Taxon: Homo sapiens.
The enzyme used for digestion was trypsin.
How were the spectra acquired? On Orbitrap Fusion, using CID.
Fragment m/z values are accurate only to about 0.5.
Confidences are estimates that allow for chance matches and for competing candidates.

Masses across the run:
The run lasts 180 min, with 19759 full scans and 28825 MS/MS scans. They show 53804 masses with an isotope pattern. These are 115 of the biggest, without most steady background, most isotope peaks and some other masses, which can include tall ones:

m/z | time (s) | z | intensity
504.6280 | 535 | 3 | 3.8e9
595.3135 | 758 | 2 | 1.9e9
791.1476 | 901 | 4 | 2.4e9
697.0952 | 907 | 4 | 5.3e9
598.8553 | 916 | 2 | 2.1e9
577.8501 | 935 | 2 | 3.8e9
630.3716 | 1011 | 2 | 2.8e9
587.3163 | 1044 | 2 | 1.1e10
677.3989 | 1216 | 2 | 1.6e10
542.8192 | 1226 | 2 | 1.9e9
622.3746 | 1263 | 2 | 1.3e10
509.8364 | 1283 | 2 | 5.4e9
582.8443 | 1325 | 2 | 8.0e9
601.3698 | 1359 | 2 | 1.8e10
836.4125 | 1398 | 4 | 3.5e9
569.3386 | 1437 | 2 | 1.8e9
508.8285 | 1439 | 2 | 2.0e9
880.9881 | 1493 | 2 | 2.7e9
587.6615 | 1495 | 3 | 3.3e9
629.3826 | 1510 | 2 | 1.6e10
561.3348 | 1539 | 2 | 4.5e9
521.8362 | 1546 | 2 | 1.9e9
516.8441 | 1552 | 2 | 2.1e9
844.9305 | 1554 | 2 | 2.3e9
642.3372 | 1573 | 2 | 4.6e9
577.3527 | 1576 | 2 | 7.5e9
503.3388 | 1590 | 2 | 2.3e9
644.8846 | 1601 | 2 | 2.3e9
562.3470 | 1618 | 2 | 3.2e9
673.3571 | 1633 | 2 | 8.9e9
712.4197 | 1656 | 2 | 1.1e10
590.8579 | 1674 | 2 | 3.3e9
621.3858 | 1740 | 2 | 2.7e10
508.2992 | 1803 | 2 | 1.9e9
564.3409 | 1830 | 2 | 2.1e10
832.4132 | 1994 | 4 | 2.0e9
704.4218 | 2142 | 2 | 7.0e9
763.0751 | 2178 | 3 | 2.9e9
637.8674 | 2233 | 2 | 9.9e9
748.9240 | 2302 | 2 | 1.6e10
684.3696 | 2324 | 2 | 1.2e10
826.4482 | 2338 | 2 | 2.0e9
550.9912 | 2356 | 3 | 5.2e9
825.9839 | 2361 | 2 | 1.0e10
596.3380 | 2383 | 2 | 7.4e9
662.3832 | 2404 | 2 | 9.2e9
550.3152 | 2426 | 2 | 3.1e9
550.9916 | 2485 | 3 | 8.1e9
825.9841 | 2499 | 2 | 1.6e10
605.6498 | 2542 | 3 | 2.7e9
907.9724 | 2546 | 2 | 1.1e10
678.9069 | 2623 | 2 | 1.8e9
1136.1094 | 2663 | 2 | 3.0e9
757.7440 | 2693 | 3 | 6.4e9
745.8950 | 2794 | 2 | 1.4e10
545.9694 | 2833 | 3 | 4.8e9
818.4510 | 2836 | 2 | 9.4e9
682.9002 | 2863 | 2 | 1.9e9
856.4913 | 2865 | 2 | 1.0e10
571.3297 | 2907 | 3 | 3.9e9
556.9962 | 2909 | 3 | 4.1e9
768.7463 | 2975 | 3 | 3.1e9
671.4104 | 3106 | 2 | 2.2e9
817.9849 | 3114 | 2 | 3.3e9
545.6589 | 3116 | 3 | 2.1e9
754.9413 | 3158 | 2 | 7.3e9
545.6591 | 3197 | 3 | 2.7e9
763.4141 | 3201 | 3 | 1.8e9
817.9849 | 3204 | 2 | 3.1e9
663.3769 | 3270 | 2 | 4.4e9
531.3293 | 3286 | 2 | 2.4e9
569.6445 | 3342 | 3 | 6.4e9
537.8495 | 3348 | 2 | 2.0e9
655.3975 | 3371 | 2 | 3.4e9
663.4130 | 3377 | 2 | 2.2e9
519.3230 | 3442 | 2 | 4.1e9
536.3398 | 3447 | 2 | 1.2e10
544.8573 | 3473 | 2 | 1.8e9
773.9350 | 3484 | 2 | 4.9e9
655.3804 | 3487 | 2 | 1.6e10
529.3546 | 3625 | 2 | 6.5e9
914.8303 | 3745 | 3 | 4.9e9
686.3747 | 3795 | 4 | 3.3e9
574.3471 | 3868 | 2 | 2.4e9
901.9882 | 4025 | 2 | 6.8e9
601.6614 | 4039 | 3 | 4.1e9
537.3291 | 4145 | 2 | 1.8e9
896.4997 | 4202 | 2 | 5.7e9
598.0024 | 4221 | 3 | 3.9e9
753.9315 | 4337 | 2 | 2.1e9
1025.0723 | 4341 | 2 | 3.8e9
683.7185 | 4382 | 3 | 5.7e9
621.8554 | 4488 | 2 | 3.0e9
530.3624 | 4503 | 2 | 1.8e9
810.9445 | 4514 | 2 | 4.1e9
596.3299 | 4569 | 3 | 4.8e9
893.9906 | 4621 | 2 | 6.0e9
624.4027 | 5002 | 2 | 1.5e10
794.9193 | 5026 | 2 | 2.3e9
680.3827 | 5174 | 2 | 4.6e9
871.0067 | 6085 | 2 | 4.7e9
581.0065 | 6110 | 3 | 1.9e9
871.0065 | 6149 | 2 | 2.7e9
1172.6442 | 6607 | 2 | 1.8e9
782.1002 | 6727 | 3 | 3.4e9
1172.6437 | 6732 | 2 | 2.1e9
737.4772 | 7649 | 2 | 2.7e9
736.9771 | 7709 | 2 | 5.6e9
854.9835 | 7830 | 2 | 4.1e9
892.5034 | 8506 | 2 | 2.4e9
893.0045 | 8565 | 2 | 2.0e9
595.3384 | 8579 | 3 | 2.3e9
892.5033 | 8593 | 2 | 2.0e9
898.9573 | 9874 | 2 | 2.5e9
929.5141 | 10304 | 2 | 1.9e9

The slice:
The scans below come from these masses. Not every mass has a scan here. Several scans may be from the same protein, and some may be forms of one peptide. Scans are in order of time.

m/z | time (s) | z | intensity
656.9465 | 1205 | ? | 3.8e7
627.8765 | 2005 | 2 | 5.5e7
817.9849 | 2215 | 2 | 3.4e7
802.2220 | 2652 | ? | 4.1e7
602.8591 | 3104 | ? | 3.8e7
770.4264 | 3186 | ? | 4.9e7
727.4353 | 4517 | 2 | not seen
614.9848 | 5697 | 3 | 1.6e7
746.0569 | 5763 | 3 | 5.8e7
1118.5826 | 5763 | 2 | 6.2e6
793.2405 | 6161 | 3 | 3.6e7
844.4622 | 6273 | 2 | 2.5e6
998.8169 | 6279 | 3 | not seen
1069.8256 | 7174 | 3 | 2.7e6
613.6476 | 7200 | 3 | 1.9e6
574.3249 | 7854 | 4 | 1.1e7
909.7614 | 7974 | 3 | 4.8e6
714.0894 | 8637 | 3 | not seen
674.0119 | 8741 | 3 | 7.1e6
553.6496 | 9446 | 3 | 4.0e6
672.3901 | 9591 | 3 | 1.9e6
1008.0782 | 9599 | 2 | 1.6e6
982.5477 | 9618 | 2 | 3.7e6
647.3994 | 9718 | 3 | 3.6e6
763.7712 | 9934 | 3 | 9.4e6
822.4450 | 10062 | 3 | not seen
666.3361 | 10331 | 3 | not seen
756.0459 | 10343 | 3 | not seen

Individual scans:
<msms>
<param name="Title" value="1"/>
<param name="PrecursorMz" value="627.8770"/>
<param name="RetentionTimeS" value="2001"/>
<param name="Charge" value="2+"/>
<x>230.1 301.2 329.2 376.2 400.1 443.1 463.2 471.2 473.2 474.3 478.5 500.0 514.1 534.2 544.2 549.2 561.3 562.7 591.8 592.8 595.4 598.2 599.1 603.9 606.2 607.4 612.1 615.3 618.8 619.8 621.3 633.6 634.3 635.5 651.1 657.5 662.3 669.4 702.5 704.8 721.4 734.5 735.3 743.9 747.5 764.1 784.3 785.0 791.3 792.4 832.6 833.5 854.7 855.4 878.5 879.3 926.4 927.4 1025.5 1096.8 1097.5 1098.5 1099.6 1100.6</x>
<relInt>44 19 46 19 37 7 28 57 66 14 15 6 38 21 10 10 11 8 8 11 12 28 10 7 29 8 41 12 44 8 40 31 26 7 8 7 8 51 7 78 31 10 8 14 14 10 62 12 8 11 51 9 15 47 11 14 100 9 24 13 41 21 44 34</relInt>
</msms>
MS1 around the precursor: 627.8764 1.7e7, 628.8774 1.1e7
Candidate peptides:
* [+229.1629]-VAAYSASK[+229.1629] [very high, 99%]
Source protein: 11-beta-hydroxysteroid dehydrogenase 1 (HSD11B1, P28845)
Annotation:
y1: 376.2
y2: 463.2
y3: 534.2
y4: 621.3
y5: 784.3
y6: 855.4
y7: 926.4
b1: 329.2
b2: 400.1
b3: 471.2
b4: 634.3
b5: 721.4
b6: 792.4
b7: 879.3
a1: 301.2
a3: 443.1
prec-H2O++: 618.8
b4 isotope: 635.5
y7 isotope: 927.4

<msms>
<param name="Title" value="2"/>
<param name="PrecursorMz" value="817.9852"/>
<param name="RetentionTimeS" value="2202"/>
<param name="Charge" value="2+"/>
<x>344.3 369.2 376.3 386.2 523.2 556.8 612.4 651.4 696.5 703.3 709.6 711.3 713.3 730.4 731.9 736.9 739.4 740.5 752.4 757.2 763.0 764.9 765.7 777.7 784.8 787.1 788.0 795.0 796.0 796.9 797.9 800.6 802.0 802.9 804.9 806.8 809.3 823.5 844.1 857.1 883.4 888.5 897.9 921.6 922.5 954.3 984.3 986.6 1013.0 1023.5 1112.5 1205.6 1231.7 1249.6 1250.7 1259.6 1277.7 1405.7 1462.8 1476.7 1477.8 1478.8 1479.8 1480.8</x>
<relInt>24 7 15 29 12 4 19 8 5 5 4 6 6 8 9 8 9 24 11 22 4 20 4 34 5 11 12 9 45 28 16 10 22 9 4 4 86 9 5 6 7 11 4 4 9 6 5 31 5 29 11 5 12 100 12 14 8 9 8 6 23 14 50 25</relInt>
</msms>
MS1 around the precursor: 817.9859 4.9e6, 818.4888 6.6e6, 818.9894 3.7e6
Candidate peptides:
* [+229.1629]-RPETVATQFK[+229.1629] [very high, 99%]
Source protein: Unconventional myosin-Ic (MYO1C, O00159)
Annotation:
y1: 376.3
y2: 523.2
y3: 651.4
y4: 752.4
y5: 823.5
y6: 922.5
y7: 1023.5
y9: 1249.6
b1: 386.2
b3: 612.4
b4: 713.3
b6: 883.4
b8: 1112.5
b8++: 556.8
b9: 1259.6
b4-NH3: 696.5
y9-H2O or a9: 1231.7
prec-H2O++: 809.3
y9 isotope: 1250.7

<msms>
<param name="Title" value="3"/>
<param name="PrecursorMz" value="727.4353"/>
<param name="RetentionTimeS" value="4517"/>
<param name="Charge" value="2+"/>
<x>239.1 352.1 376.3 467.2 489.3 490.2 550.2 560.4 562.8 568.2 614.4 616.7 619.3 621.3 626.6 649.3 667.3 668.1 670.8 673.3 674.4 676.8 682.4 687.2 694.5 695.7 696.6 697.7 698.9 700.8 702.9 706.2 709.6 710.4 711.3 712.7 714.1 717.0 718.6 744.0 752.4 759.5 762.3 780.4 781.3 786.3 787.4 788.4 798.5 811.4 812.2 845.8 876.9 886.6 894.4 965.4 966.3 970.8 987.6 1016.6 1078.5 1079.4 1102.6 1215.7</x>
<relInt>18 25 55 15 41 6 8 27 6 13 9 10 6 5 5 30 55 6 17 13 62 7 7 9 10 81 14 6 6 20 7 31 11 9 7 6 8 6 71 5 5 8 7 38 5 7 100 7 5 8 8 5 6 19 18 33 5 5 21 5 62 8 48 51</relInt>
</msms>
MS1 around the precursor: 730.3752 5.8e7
Candidate peptides:
* THIDTVINALK[+229.1629] [very high, 99%]
Source protein: AP-2 complex subunit alpha-1 (AP2A1, O95782)
Annotation:
y1: 376.3
y2: 489.3
y3: 560.4
y4: 674.4
y5: 787.4
y6: 886.6
y7: 987.6
y8: 1102.6
y9: 1215.7
y10++: 676.8
b2: 239.1
b3: 352.1
b4: 467.2
b5: 568.2
b6: 667.3
b7: 780.4
b8: 894.4
b9: 965.4
b10: 1078.5
b5-H2O: 550.2
b6-H2O: 649.3
b7-H2O: 762.3
a7: 752.4
prec-H2O++: 718.6
y2 isotope: 490.2
b6 isotope: 668.1
b7 isotope: 781.3
y5 isotope: 788.4
b9 isotope: 966.3
b10 isotope: 1079.4

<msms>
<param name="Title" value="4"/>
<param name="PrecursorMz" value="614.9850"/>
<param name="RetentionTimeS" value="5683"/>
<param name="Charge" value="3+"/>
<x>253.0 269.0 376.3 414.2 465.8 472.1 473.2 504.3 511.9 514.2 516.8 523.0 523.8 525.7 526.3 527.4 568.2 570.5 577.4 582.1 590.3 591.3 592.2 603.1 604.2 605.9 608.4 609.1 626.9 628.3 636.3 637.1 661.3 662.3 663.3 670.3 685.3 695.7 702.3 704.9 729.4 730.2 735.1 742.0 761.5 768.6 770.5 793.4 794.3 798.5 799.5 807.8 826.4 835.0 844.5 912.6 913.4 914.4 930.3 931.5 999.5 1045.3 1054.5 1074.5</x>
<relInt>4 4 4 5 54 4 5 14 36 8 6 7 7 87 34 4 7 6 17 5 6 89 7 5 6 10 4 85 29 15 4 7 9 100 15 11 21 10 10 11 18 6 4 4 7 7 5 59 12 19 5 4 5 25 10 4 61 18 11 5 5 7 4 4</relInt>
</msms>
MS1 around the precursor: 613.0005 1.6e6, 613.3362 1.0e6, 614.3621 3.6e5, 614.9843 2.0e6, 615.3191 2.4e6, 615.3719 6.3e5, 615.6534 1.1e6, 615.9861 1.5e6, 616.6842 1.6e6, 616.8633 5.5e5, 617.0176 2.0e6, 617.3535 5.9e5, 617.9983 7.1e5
Candidate peptides:
* [+229.1629]-MGPLGLDHMASSIER [very high, 99%]
Source protein: Heterogeneous nuclear ribonucleoprotein M (HNRNPM, P52272)
Annotation:
y4: 504.3
y6: 662.3
y7: 793.4
y8: 930.3
y8++: 465.8
y11++: 608.4
y14++: 742.0
b4: 628.3
b5: 685.3
b6: 798.5
b7: 913.4
b8++: 525.7
b10++: 626.9
b11++: 670.3
b14++: 835.0
y9-H2O++: 514.2
b8-H2O++: 516.8
b11-H2O++: 661.3
y5 or b9++: 591.3
b12-H2O++ or y13-NH3++: 704.9
prec-H2O+++: 609.1
y6 isotope: 663.3
y7 isotope: 794.3
b6 isotope: 799.5
b7 isotope: 914.4
y8 isotope: 931.5

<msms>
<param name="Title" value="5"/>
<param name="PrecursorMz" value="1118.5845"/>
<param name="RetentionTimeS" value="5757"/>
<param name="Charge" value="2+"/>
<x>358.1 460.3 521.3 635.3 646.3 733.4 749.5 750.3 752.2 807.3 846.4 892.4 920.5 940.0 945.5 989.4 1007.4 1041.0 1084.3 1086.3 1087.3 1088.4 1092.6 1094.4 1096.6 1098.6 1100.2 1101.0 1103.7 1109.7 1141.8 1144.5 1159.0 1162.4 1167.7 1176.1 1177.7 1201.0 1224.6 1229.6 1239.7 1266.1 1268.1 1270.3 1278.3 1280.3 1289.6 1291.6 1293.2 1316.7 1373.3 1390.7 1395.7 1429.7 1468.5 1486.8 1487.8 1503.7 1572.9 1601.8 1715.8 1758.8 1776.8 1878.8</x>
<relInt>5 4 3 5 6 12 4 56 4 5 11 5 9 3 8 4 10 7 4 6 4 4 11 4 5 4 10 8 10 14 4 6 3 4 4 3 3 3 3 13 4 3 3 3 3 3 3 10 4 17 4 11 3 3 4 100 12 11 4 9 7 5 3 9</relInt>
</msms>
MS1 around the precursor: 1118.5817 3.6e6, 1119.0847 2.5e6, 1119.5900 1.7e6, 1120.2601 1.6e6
Candidate peptides:
* [+229.1629]-QYNDGLSHFVISSVSPTR [very high, 99%]
Source protein: Laminin subunit alpha-4 (LAMA4, Q16363)
Annotation:
y4: 460.3
y6: 646.3
y7: 733.4
y8: 846.4
y9: 945.5
y10: 1092.6
y11: 1229.6
y12: 1316.7
y13: 1429.7
y14: 1486.8
y15: 1601.8
y16: 1715.8
y17: 1878.8
y17++: 940.0
b1: 358.1
b2: 521.3
b3: 635.3
b4: 750.3
b5: 807.3
b6: 920.5
b7: 1007.4
b8: 1144.5
b9: 1291.6
b10: 1390.7
b11: 1503.7
b14: 1776.8
b7-H2O: 989.4
b12-H2O: 1572.9
b14-H2O: 1758.8
a6: 892.4
prec-H2O++: 1109.7
y14 isotope: 1487.8

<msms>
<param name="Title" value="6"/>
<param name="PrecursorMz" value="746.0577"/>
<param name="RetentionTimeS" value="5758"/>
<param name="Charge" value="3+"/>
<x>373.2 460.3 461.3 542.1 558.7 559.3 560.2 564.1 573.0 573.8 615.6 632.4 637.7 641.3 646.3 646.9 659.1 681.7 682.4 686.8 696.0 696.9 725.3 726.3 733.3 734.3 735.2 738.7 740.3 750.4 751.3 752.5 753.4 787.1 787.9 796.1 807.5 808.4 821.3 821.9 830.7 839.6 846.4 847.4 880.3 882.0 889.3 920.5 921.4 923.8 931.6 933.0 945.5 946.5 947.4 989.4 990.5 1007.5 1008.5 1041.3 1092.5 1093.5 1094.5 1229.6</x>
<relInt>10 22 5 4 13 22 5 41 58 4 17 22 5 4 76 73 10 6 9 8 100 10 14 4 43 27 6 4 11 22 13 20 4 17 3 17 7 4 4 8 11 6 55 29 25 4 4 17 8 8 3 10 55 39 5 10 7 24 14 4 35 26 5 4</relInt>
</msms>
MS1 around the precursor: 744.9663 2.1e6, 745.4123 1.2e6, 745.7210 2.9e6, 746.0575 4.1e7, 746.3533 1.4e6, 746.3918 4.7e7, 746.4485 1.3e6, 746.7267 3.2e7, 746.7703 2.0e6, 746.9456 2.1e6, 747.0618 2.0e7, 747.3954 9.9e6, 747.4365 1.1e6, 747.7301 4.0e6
Same neutral mass as scan 5, at another charge and at about the same time. The peaks in common include that scan's b7, y4, y6, y7, y8, y9, y10 and y11.
Candidate peptides:
* [+229.1629]-QYNDGLSHFVISSVSPTR [very high, 99%]
Source protein: Laminin subunit alpha-4 (LAMA4, Q16363)
Annotation:
y3: 373.2
y4: 460.3
y5: 559.3
y6: 646.3
y7: 733.3
y8: 846.4
y9: 945.5
y10: 1092.5
y11: 1229.6
y11++: 615.6
y12++: 659.1
b4: 750.4
b6: 920.5
b7: 1007.5
b10++: 696.0
b11++: 752.5
b12++: 796.1
b13++: 839.6
b7-H2O: 989.4
b10-H2O++: 686.8
b12-H2O++: 787.1
b8++ or y16+++: 573.0
prec-H2O+++: 740.3
y4 isotope: 461.3
y5 isotope: 560.2
y7 isotope: 734.3
b4 isotope: 751.3
y8 isotope: 847.4
b6 isotope: 921.4
y9 isotope: 946.5
b7 isotope: 1008.5
y10 isotope: 1093.5

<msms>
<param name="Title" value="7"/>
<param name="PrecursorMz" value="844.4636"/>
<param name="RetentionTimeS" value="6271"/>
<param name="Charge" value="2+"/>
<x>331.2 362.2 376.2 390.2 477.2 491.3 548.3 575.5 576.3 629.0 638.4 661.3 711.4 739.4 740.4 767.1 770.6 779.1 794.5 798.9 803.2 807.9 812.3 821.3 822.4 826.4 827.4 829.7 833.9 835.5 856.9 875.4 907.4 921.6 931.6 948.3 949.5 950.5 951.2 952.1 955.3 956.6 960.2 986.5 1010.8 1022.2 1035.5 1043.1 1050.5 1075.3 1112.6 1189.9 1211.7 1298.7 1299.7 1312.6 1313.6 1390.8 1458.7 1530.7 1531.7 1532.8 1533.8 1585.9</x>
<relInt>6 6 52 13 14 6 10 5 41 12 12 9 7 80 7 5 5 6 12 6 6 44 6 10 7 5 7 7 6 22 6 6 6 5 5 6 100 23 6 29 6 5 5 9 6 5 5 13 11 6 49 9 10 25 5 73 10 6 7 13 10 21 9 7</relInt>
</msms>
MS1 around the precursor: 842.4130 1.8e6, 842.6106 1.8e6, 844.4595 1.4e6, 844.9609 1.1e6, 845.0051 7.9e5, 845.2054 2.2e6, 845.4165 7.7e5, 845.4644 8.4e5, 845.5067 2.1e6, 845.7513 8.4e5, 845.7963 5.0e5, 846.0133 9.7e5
Candidate peptides:
* [+229.1629]-C[+57.0215]SVYPLTFDK[+229.1629] [very high, 99%]
Source protein: Guanine nucleotide-binding protein subunit beta-5 (GNB5, O14775)
Annotation:
y1: 376.2
y2: 491.3
y3: 638.4
y6: 949.5
y7: 1112.6
y8: 1211.7
y9: 1298.7
b1: 390.2
b2: 477.2
b3: 576.3
b7: 1050.5
b9: 1312.6
a1: 362.2
a3: 548.3
a4: 711.4
y4 or b4: 739.4
y6 isotope: 950.5
y9 isotope: 1299.7
b9 isotope: 1313.6

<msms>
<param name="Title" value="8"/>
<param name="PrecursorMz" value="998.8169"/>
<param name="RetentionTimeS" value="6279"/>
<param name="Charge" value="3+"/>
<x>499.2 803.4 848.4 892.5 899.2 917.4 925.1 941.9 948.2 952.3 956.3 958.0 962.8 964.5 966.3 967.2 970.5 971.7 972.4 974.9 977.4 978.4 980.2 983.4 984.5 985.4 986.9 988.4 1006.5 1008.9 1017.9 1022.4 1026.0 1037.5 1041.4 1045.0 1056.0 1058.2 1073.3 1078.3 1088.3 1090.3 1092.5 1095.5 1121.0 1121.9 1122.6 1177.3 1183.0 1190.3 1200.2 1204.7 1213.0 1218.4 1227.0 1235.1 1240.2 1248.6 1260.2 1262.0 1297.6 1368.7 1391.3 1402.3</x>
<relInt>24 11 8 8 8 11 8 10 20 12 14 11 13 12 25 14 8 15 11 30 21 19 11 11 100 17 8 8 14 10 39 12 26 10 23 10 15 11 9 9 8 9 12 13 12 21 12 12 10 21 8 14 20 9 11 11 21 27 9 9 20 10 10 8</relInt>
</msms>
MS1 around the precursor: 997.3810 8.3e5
Candidate peptides:
* [+229.1629]-AIEMERGN[+0.9840]FGGSFAGSFGGAGGHAPGVAR [very low, 30%]
* another sequence or form [moderate, 70%]
Source protein: Heterogeneous nuclear ribonucleoprotein M (HNRNPM, P52272), if the peptide is right
Annotation:
y5: 499.2
y10: 892.5
y12: 1006.5
y15: 1297.6
y16: 1368.7
b23++: 1213.0
b24++: 1248.6
y24-NH3++: 1088.3
b5 or y9-H2O: 803.4
y12-H2O or a7: 988.4

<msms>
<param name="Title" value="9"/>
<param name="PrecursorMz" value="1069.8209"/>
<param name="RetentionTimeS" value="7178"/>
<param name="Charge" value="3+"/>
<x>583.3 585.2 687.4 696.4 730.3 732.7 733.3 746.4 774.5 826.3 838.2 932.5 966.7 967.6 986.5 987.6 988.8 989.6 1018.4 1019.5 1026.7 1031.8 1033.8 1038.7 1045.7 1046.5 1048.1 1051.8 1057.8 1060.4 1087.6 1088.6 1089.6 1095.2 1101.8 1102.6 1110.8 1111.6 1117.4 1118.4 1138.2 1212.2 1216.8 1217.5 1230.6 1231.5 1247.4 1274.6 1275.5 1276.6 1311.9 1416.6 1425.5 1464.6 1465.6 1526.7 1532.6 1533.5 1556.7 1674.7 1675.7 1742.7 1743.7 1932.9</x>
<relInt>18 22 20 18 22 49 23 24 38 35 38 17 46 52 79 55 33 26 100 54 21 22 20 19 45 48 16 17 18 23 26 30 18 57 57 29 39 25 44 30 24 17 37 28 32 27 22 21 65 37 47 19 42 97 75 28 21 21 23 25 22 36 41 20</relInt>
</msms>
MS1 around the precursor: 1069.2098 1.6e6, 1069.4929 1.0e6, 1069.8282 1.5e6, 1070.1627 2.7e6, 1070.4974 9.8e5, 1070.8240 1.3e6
Candidate peptides:
* [+229.1629]-GAPQFC[+57.0215]Q[+0.9840]PC[+57.0215]PC[+57.0215]PLPHLANFAESC[+57.0215]YR [high, 85%]
* [+229.1629]-GAPQFC[+57.0215]QPC[+57.0215]PC[+57.0215]PLPHLAN[+0.9840]FAESC[+57.0215]YR [very low, 5%]
The site of the modification is ambiguous.
Source protein: Laminin subunit alpha-4 (LAMA4, Q16363)
Annotation for the leading candidate:
y4: 585.2
y7: 932.5
y9: 1117.4
y10: 1230.6
y12: 1464.6
y12++: 732.7
y14: 1674.7
y14++: 838.2
y16++: 966.7
y18++: 1095.2
y23++: 1425.5
b4: 583.3
b10++: 687.4
b13: 1743.7
b19++: 1212.2
b20++: 1247.4
b21++: 1311.9
y23-H2O++: 1416.6
b5 or y18+++: 730.3
y9 isotope: 1118.4
y10 isotope: 1231.5
y12 isotope: 1465.6
y14 isotope: 1675.7

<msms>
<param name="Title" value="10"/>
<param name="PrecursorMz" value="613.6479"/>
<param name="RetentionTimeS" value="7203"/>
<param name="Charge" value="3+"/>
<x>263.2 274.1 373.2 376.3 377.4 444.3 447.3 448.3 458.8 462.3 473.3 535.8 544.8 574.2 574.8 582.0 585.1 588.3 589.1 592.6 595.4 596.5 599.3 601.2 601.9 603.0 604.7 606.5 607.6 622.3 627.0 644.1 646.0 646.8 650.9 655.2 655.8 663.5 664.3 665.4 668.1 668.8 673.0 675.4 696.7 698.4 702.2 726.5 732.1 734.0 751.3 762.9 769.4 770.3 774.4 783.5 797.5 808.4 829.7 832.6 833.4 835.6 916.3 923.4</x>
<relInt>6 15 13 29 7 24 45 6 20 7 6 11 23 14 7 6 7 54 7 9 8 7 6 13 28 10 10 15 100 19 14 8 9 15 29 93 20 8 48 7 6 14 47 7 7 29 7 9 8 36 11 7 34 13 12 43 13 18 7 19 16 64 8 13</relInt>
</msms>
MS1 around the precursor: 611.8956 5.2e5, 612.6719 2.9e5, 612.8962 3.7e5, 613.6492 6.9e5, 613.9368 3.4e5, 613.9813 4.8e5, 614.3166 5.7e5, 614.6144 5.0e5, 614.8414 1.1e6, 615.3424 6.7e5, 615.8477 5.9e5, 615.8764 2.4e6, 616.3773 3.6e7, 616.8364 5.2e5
Candidate peptides:
* [+229.1629]-AASYFFDGSGYAVVR [very high, 99%]
Source protein: Laminin subunit alpha-4 (LAMA4, Q16363)
Annotation:
y2: 274.1
y3: 373.2
y4: 444.3
y6: 664.3
y7: 751.3
y7++: 376.3
y8: 808.4
y9: 923.4
y9++: 462.3
b4: 622.3
b5: 769.4
b6: 916.3
b8++: 544.8
b9++: 588.3
b11++: 698.4
b12++: 734.0
b13++: 783.5
b13-H2O++: 774.4
y10++ or b8-H2O++: 535.8
prec-H2O+++: 607.6
y6 isotope: 665.4
b5 isotope: 770.3

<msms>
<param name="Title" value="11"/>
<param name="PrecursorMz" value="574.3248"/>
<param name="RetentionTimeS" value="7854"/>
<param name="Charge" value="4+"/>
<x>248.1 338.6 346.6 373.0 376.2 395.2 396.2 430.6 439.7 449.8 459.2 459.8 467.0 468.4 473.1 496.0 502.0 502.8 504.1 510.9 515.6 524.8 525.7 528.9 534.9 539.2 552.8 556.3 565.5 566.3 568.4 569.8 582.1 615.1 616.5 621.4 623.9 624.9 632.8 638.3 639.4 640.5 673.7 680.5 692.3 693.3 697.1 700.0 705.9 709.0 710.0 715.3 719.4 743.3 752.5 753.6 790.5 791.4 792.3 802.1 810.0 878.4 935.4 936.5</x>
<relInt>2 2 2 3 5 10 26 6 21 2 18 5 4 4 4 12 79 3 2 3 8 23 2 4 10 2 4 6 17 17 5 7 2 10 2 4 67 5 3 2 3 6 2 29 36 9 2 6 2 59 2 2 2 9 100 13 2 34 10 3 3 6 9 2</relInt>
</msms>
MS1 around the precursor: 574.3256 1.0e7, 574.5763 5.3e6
Candidate peptides:
* [+229.1629]-IYDAVSGIDTQIIYHK[+229.1629] [very high, 99%]
Source protein: Laminin subunit alpha-4 (LAMA4, Q16363)
Annotation:
y1: 376.2
y4++: 395.2
y7++: 566.3
y8++: 623.9
y9++: 680.5
y10++: 709.0
y11++: 752.5
y11+++: 502.0
y12++: 802.1
y12+++: 534.9
b3: 621.4
b4: 692.3
b5: 791.4
b5++: 396.2
b6: 878.4
b6++: 439.7
b7: 935.4
b8++: 524.8
b10++: 632.8
b13++: 810.0
y11-H2O++: 743.3
b8-H2O++ or y6++: 515.6
b4 isotope: 693.3
b5 isotope: 792.3
b7 isotope: 936.5

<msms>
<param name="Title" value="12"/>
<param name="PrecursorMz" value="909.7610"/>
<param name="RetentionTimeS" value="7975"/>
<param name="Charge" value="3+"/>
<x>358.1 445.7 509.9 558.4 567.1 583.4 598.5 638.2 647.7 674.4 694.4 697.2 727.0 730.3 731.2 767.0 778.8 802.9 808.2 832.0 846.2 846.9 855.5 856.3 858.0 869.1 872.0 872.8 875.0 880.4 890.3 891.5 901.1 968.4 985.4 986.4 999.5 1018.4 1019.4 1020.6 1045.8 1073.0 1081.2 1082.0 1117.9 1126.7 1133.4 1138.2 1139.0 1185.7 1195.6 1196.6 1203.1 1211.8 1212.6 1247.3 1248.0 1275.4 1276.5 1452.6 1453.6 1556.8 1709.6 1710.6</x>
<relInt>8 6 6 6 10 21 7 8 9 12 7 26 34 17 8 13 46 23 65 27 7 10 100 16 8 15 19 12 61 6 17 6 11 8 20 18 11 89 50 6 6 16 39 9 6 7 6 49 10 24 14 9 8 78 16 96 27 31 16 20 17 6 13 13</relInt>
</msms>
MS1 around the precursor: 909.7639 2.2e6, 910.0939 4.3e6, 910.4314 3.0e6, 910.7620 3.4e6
Relative to scan 9, this peptide measures about 480.18 Da lighter. The peaks in common include that scan's b4, b19++ and b20++. Shifted by that mass, divided by the ion's charge: scan 9's y14++ to 598.5 (y11++ here), y16++ to 727.0 (y13++ here), y18++ to 855.5 (y15++ here), y23++ to 1185.7 (y20++ here).
Candidate peptides:
* [+229.1629]-GAPQFC[+57.0215]QPC[+57.0215]PC[+57.0215]PLPHLANFAES [very high, 99%]
Source protein: Laminin subunit alpha-4 (LAMA4, Q16363)
Annotation:
y5: 567.1
y6: 638.2
y9: 985.4
y11: 1195.6
y11++: 598.5
y13: 1452.6
y13++: 727.0
y15: 1709.6
y15++: 855.5
y17++: 999.5
y18++: 1073.0
y20++: 1185.7
b2: 358.1
b4: 583.4
b5: 730.3
b6: 890.3
b6++: 445.7
b7: 1018.4
b7++: 509.9
b8++: 558.4
b9: 1275.4
b11++: 767.0
b13++: 872.0
b16++: 1045.8
b17++: 1081.2
b18++: 1138.2
b19++: 1211.8
b20++: 1247.3
y9-NH3: 968.4
y15-H2O++: 846.2
b5 isotope: 731.2
b6 isotope: 891.5
b7 isotope: 1019.4
y11 isotope: 1196.6
b9 isotope: 1276.5
y13 isotope: 1453.6
y15 isotope: 1710.6

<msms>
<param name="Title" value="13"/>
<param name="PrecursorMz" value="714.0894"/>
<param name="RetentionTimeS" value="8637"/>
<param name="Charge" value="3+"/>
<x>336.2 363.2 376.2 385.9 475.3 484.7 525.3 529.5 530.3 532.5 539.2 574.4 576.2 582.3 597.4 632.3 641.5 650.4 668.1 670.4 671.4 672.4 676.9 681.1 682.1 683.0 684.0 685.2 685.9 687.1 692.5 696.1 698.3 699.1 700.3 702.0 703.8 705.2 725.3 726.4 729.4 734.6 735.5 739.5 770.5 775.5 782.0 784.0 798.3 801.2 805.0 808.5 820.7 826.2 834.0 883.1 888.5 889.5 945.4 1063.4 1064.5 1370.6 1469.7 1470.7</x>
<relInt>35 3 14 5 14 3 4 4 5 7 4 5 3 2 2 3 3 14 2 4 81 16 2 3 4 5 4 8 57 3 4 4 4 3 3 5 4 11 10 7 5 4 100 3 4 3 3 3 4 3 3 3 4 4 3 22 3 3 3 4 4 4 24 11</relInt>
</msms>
Candidate peptides:
* VLQALGSEPIQYAVPVVK[+229.1629] [high, 90%]
Source protein: Unconventional myosin-Ic (MYO1C, O00159)
Annotation:
y1: 376.2
y2: 475.3
y3: 574.4
y4: 671.4
y4++: 336.2
y5: 770.5
y5++: 385.9
y13++: 808.5
b5: 525.3
b6: 582.3
b8: 798.3
b12++: 650.4
b13: 1370.6
b13++: 685.9
b14: 1469.7
b14++: 735.5
b15++: 784.0
b17++: 883.1
y4 isotope: 672.4
b14 isotope: 1470.7

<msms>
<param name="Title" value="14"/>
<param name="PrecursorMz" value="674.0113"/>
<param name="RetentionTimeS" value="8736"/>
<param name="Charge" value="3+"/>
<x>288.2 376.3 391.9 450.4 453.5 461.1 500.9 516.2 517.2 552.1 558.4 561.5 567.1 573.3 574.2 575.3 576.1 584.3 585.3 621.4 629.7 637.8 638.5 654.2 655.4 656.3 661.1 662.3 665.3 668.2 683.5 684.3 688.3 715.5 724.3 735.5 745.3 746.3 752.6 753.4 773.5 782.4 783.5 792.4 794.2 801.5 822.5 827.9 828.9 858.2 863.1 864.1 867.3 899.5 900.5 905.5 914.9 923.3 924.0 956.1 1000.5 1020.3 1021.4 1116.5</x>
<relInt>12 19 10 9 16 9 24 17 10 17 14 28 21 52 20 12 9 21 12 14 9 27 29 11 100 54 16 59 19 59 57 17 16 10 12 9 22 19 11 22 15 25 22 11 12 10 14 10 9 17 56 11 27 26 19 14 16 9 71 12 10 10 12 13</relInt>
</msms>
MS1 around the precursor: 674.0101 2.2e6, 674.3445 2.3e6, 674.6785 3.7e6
Candidate peptides:
* [+229.1629]-LLQAPFTDC[+57.0215]GDGPMLR [very high, 99%]
Source protein: Inositol 1,4,5-trisphosphate-gated calcium channel ITPR1 (ITPR1, Q14643)
Annotation:
y2: 288.2
y4: 516.2
y5: 573.3
y6: 688.3
y7: 745.3
y9: 1020.3
y10++: 561.5
y12++: 683.5
b3: 584.3
b4: 655.4
b6: 899.5
b7: 1000.5
b8++: 558.4
b9++: 638.5
b11++: 724.3
b13++: 801.5
b14++: 867.3
b11-H2O++: 715.5
prec-H2O+++: 668.2
y5 isotope: 574.2
b4 isotope: 656.3
b6 isotope: 900.5

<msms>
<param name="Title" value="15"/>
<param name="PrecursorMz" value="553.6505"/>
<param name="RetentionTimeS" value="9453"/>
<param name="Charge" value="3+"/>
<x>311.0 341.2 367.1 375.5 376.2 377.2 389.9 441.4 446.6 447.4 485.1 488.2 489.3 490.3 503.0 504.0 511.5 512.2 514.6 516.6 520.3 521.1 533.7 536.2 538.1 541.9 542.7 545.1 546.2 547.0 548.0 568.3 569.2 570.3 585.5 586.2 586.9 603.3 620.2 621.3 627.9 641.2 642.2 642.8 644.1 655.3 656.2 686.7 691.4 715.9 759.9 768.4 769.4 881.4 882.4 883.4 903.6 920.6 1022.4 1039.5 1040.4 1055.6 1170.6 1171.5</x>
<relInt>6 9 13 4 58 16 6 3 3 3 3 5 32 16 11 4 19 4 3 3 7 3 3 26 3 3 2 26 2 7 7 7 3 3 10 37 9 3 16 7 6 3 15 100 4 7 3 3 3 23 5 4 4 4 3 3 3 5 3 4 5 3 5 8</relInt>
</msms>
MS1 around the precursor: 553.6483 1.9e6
Candidate peptides:
* NDPQLSLISAMIK[+229.1629] [very high, 99%]
Source protein: Signal transducing adapter molecule 1 (STAM, Q92783)
Annotation:
y1: 376.2
y2: 489.3
y3: 620.2
y4: 691.4
y7++: 503.0
b5: 568.3
b6: 655.3
b7: 768.4
b8: 881.4
b10: 1039.5
b10++: 520.3
b11: 1170.6
b11++: 586.2
b12++: 642.2
b10-H2O++: 511.5
y1 isotope: 377.2
b5 isotope: 569.2
y3 isotope: 621.3
b6 isotope: 656.2

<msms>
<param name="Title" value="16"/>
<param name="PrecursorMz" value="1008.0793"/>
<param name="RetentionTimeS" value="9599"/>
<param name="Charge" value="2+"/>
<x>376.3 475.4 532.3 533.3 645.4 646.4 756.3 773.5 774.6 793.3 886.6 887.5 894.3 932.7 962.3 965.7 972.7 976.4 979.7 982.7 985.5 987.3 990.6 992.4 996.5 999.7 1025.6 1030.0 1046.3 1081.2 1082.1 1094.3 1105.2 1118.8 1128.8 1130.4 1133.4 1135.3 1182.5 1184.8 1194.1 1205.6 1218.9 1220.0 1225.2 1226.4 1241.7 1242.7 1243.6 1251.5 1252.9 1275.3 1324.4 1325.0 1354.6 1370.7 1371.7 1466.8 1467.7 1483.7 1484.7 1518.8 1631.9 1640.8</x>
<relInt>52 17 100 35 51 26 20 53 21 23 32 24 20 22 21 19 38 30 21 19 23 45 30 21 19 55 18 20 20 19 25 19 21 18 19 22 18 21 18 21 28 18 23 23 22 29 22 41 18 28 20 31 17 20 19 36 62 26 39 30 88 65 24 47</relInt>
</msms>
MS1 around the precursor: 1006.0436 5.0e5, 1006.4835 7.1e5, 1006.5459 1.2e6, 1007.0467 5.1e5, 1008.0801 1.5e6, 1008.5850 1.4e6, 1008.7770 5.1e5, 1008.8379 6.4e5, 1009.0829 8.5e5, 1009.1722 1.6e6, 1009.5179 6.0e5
Candidate peptides:
* NNGVLFENQLLQIGVK[+229.1629] [very high, 99%]
Source protein: AP-2 complex subunit alpha-1 (AP2A1, O95782)
Annotation:
y1: 376.3
y2: 475.4
y3: 532.3
y4: 645.4
y5: 773.5
y6: 886.6
y9: 1241.7
b11: 1242.7
b13: 1483.7
b7-H2O: 756.3
b13-NH3: 1466.8
b12 or y10: 1370.7
y3 isotope: 533.3
y4 isotope: 646.4
y5 isotope: 774.6
b11 isotope: 1243.6

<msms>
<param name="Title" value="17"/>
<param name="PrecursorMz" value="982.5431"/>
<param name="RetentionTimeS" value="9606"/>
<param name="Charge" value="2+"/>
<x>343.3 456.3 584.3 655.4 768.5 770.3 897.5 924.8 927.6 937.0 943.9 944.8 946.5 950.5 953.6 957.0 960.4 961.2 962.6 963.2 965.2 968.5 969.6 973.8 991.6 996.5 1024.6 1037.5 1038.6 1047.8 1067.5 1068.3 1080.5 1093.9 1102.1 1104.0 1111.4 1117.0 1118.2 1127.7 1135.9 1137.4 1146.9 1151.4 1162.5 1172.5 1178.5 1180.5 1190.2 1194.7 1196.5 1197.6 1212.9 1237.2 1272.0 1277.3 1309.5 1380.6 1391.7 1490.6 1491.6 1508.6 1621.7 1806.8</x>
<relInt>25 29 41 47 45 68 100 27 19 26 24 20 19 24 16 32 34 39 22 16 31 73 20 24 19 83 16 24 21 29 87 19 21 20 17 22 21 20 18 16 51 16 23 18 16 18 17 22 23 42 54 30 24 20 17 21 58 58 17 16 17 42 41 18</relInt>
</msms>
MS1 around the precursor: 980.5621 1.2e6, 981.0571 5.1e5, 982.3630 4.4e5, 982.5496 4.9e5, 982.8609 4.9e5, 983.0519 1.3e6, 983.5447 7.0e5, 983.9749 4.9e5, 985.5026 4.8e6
Candidate peptides:
* [+229.1629]-LLQALEAPEGWGPTPR [very high, 99%]
Source protein: Tumor necrosis factor receptor superfamily member 6B (TNFRSF6B, O95407)
Annotation:
y7: 770.3
y9: 996.5
y10: 1067.5
y11: 1196.5
y12: 1309.5
y13: 1380.6
y14: 1508.6
y15: 1621.7
b1: 343.3
b2: 456.3
b3: 584.3
b4: 655.4
b5: 768.5
b6: 897.5
b7: 968.5
b9: 1194.7
y11-H2O: 1178.5
y14-H2O: 1490.6
y14-NH3: 1491.6
b7-H2O: 950.5
prec-H2O++: 973.8
b7 isotope: 969.6
y10 isotope: 1068.3
y11 isotope: 1197.6

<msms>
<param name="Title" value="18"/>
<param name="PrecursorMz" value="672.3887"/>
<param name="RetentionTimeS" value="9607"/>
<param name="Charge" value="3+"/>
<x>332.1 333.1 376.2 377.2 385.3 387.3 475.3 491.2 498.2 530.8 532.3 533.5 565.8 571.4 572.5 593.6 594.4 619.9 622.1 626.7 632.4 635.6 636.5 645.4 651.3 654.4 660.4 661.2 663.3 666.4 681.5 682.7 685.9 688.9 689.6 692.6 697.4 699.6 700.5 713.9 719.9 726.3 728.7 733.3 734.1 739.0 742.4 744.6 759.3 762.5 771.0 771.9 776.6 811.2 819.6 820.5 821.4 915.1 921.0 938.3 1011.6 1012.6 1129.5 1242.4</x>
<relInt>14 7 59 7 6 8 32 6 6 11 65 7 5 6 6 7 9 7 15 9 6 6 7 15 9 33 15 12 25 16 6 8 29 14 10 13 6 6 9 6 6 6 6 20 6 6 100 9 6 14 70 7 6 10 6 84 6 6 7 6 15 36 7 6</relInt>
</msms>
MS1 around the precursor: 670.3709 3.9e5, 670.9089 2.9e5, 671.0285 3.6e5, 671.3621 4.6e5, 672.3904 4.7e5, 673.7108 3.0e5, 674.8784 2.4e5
The same neutral mass as scan 16, at another charge and at about the same time. Shared peaks include scan 16's y1, y2, y3 and y4.
Candidate peptides:
* NNGVLFENQLLQIGVK[+229.1629] [very high, 99%]
Source protein: AP-2 complex subunit alpha-1 (AP2A1, O95782)
Annotation:
y1: 376.2
y2: 475.3
y3: 532.3
y4: 645.4
y5++: 387.3
b4: 385.3
b5: 498.2
b10: 1129.5
b11++: 622.1
b13++: 742.4
b14++: 771.0
b15++: 820.5
b13-H2O++: 733.3
y10++ or b12++: 685.9
prec-H2O+++: 666.4
y1 isotope: 377.2
y3 isotope: 533.5

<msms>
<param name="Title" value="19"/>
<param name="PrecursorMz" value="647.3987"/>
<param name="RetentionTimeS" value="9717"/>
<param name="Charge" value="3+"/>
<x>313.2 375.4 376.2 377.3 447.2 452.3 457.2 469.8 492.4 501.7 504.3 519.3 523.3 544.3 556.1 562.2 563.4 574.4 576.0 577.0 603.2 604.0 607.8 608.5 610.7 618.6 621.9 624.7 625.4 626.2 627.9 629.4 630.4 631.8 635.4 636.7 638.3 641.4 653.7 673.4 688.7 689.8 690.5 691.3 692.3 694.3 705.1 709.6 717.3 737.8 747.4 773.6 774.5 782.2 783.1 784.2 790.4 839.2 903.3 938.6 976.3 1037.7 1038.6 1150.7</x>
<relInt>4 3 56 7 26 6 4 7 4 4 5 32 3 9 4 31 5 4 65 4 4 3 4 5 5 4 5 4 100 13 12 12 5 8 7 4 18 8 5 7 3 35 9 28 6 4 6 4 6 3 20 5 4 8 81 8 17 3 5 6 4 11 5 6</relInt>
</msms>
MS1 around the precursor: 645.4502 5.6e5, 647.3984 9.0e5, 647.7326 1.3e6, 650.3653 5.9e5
Candidate peptides:
* [+229.1629]-LLTPNAVVIVEDAK[+229.1629] [very high, 99%]
Source protein: Unconventional myosin-Ic (MYO1C, O00159)
Annotation:
y1: 376.2
y2: 447.2
y3: 562.2
y4: 691.3
y5: 790.4
b7: 938.6
b7++: 469.8
b8: 1037.7
b8++: 519.3
b9: 1150.7
b9++: 576.0
b10++: 625.4
b11++: 689.8
b12++: 747.4
b13++: 783.1
y3-H2O: 544.3
y4-H2O: 673.4
prec-H2O+++: 641.4
y1 isotope: 377.3
y3 isotope: 563.4
b8 isotope: 1038.6

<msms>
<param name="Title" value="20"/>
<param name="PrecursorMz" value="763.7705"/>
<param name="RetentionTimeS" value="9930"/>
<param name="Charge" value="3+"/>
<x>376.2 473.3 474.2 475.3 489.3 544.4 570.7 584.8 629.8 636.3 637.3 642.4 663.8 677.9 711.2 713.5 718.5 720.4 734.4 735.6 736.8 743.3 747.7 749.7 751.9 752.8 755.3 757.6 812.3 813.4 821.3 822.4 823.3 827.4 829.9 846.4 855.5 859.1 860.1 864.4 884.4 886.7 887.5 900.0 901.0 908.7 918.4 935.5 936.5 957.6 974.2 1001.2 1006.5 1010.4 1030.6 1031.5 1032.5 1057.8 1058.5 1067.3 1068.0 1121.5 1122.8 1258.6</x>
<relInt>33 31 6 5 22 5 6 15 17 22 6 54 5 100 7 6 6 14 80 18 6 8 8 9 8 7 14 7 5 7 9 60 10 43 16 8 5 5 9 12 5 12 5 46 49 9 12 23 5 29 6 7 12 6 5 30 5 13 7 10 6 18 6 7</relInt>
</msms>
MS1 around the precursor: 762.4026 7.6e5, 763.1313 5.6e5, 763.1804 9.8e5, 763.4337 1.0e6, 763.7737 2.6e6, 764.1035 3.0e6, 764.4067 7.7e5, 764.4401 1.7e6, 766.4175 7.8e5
Candidate peptides:
* [+229.1629]-LVGQQYLHDALGEFIK[+229.1629] [very high, 99%]
Source protein: Ras GTPase-activating protein nGAP (RASAL2, Q9UJF2)
Annotation:
y1: 376.2
y2: 489.3
y3: 636.3
y5: 822.4
y6: 935.5
y7: 1006.5
y8: 1121.5
y9: 1258.6
y9++: 629.8
y15++: 974.2
b5: 755.3
b6: 918.4
b7: 1031.5
b8++: 584.8
b9++: 642.4
b10++: 677.9
b11++: 734.4
b13++: 827.4
b14++: 901.0
b15++: 957.6
y3 isotope: 637.3
y5 isotope: 823.3
y6 isotope: 936.5
b7 isotope: 1032.5

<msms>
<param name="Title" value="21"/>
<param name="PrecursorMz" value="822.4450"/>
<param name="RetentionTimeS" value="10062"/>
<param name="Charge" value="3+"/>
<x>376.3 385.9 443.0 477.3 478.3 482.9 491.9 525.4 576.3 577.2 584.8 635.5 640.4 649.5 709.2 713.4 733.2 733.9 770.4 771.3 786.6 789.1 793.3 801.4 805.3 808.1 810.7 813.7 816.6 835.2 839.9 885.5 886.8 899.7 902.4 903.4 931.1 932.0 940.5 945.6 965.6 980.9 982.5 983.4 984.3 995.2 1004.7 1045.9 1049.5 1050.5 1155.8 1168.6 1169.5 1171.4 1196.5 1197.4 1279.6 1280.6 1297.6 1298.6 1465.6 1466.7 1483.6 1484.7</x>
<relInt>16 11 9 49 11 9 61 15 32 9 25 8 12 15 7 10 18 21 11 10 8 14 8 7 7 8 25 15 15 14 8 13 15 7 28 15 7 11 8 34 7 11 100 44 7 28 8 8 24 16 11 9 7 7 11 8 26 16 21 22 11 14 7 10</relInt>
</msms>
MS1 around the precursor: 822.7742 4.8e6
Candidate peptides:
* [+229.1629]-LDETTLFFTWPDGHVTK[+229.1629] [very high, 99%]
Source protein: Trimethyllysine dioxygenase, mitochondrial (TMLHE, Q9NVH6)
Annotation:
y1: 376.3
y2: 477.3
y3: 576.3
y4: 713.4
y5: 770.4
y5++: 385.9
y6: 885.5
y7: 982.5
y7++: 491.9
y8: 1168.6
y8++: 584.8
y9++: 635.5
y10++: 709.2
y14++: 940.5
y15++: 1004.7
b6: 902.4
b7: 1049.5
b7++: 525.4
b8: 1196.5
b9: 1297.6
b9++: 649.5
b10: 1483.6
b14++: 945.6
b15++: 995.2
b16++: 1045.9
y14-H2O++: 931.1
b9-H2O: 1279.6
b9-H2O++: 640.4
prec-H2O+++: 816.6
y2 isotope: 478.3
y3 isotope: 577.2
b6 isotope: 903.4
y7 isotope: 983.4
b7 isotope: 1050.5
y8 isotope: 1169.5
b8 isotope: 1197.4
b9-H2O isotope: 1280.6

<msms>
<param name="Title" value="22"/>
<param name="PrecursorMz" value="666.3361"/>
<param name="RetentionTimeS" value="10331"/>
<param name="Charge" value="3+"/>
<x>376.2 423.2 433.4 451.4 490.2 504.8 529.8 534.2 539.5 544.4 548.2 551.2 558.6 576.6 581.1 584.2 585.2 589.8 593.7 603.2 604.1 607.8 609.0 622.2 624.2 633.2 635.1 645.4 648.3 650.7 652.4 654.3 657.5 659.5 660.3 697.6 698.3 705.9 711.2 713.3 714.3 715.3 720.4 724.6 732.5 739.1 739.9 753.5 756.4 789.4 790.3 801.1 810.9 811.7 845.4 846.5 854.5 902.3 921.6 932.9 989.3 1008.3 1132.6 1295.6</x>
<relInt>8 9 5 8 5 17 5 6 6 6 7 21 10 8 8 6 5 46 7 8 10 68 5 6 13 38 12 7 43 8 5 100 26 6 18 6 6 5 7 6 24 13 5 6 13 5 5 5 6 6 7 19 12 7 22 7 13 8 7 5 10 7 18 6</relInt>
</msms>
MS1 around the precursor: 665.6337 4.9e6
Candidate peptides:
* [+229.1629]-ILEFLYSTSYNM[+15.9949]DR [very high, 99%]
Source protein: 11-beta-hydroxysteroid dehydrogenase 1 (HSD11B1, P28845)
Annotation:
y4: 551.2
y6: 801.1
y7: 902.3
y8: 989.3
y9++: 576.6
y10++: 633.2
b4: 732.5
b5: 845.4
b5++: 423.2
b6++: 504.8
b12++: 854.5
y4-NH3: 534.2
y10-H2O++: 624.2
b8-H2O++: 589.8
y5 or b4-H2O: 714.3
prec-H2O+++: 660.3
b5 isotope: 846.5

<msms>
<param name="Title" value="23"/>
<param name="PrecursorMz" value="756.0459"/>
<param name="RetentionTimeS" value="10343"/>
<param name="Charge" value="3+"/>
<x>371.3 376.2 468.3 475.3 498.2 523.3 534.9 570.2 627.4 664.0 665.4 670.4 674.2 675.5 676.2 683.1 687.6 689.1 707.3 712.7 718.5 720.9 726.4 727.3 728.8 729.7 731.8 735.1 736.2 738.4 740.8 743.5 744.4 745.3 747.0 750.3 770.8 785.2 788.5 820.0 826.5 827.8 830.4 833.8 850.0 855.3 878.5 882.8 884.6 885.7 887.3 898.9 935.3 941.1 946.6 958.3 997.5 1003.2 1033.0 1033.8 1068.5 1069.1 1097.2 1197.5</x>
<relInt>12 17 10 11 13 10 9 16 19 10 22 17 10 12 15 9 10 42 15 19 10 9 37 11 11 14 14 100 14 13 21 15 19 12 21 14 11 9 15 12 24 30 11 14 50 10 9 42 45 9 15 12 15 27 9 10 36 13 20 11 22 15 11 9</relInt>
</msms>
Candidate peptides:
* [+229.1629]-IQVSMM[+15.9949]FDGQSAVEVHSR [low, 60%]
* [+229.1629]-IQVSM[+15.9949]MFDGQSAVEVHSR [very low, 35%]
The site of the modification is ambiguous.
Source protein: Laminin subunit alpha-4 (LAMA4, Q16363)
Annotation for the leading candidate:
y5: 627.4
y6: 726.4
y8: 884.6
b5: 788.5
b8: 1197.5
b11++: 735.1
b12++: 770.8
b16++: 1003.2
prec-H2O+++: 750.3
y6 isotope: 727.3
y8 isotope: 885.7

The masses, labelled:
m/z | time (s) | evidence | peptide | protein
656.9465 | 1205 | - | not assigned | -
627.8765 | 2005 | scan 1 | [+229.1629]-VAAYSASK[+229.1629] | HSD11B1
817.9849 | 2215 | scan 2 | [+229.1629]-RPETVATQFK[+229.1629] | MYO1C
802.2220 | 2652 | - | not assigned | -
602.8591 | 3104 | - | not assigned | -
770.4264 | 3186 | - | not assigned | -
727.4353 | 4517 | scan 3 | THIDTVINALK[+229.1629] | AP2A1
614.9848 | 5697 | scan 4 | [+229.1629]-MGPLGLDHMASSIER | HNRNPM
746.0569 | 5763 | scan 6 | [+229.1629]-QYNDGLSHFVISSVSPTR | LAMA4
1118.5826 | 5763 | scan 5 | [+229.1629]-QYNDGLSHFVISSVSPTR | LAMA4
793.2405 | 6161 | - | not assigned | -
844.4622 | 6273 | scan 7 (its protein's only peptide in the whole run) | [+229.1629]-C[+57.0215]SVYPLTFDK[+229.1629] | GNB5 (rests on one peptide)
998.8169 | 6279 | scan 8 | [+229.1629]-AIEMERGN[+0.9840]FGGSFAGSFGGAGGHAPGVAR (only a guess) | HNRNPM, if the peptide is right
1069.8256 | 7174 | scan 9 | [+229.1629]-GAPQFC[+57.0215]Q[+0.9840]PC[+57.0215]PC[+57.0215]PLPHLANFAESC[+57.0215]YR (site uncertain) | LAMA4
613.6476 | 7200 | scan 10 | [+229.1629]-AASYFFDGSGYAVVR | LAMA4
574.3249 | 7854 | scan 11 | [+229.1629]-IYDAVSGIDTQIIYHK[+229.1629] | LAMA4
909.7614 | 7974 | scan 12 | [+229.1629]-GAPQFC[+57.0215]QPC[+57.0215]PC[+57.0215]PLPHLANFAES | LAMA4
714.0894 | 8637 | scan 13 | VLQALGSEPIQYAVPVVK[+229.1629] | MYO1C
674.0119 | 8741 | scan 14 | [+229.1629]-LLQAPFTDC[+57.0215]GDGPMLR | ITPR1
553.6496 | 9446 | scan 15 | NDPQLSLISAMIK[+229.1629] | STAM
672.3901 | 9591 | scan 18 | NNGVLFENQLLQIGVK[+229.1629] | AP2A1
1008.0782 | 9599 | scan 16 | NNGVLFENQLLQIGVK[+229.1629] | AP2A1
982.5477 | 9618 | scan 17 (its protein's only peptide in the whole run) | [+229.1629]-LLQALEAPEGWGPTPR | TNFRSF6B (rests on one peptide)
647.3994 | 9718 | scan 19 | [+229.1629]-LLTPNAVVIVEDAK[+229.1629] | MYO1C
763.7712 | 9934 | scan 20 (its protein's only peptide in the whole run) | [+229.1629]-LVGQQYLHDALGEFIK[+229.1629] | RASAL2 (rests on one peptide)
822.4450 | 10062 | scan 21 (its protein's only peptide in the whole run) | [+229.1629]-LDETTLFFTWPDGHVTK[+229.1629] | TMLHE (rests on one peptide)
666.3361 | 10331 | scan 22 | [+229.1629]-ILEFLYSTSYNM[+15.9949]DR | HSD11B1
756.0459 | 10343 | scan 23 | [+229.1629]-IQVSMM[+15.9949]FDGQSAVEVHSR (site uncertain) | LAMA4

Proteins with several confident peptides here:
- Scans 1 and 22: 2 peptides of 11-beta-hydroxysteroid dehydrogenase 1 (HSD11B1, P28845). These scans cover residues 180-187 and 275-288 of its 292 residues.
- Scans 2, 13 and 19: 3 peptides of Unconventional myosin-Ic (MYO1C, O00159). These scans cover residues 596-605, 910-927 and 941-954 of its 1063 residues.
- Scans 3, 16 and 18: 2 peptides of AP-2 complex subunit alpha-1 (AP2A1, O95782). These scans cover residues 368-378 and 751-766 of its 977 residues.
- Scans 5, 6, 9, 10, 11, 12 and 23: 6 peptides of Laminin subunit alpha-4 (LAMA4, Q16363). These scans cover residues 124-148, 651-666, 832-849, 1047-1061 and 1306-1323 of its 1823 residues.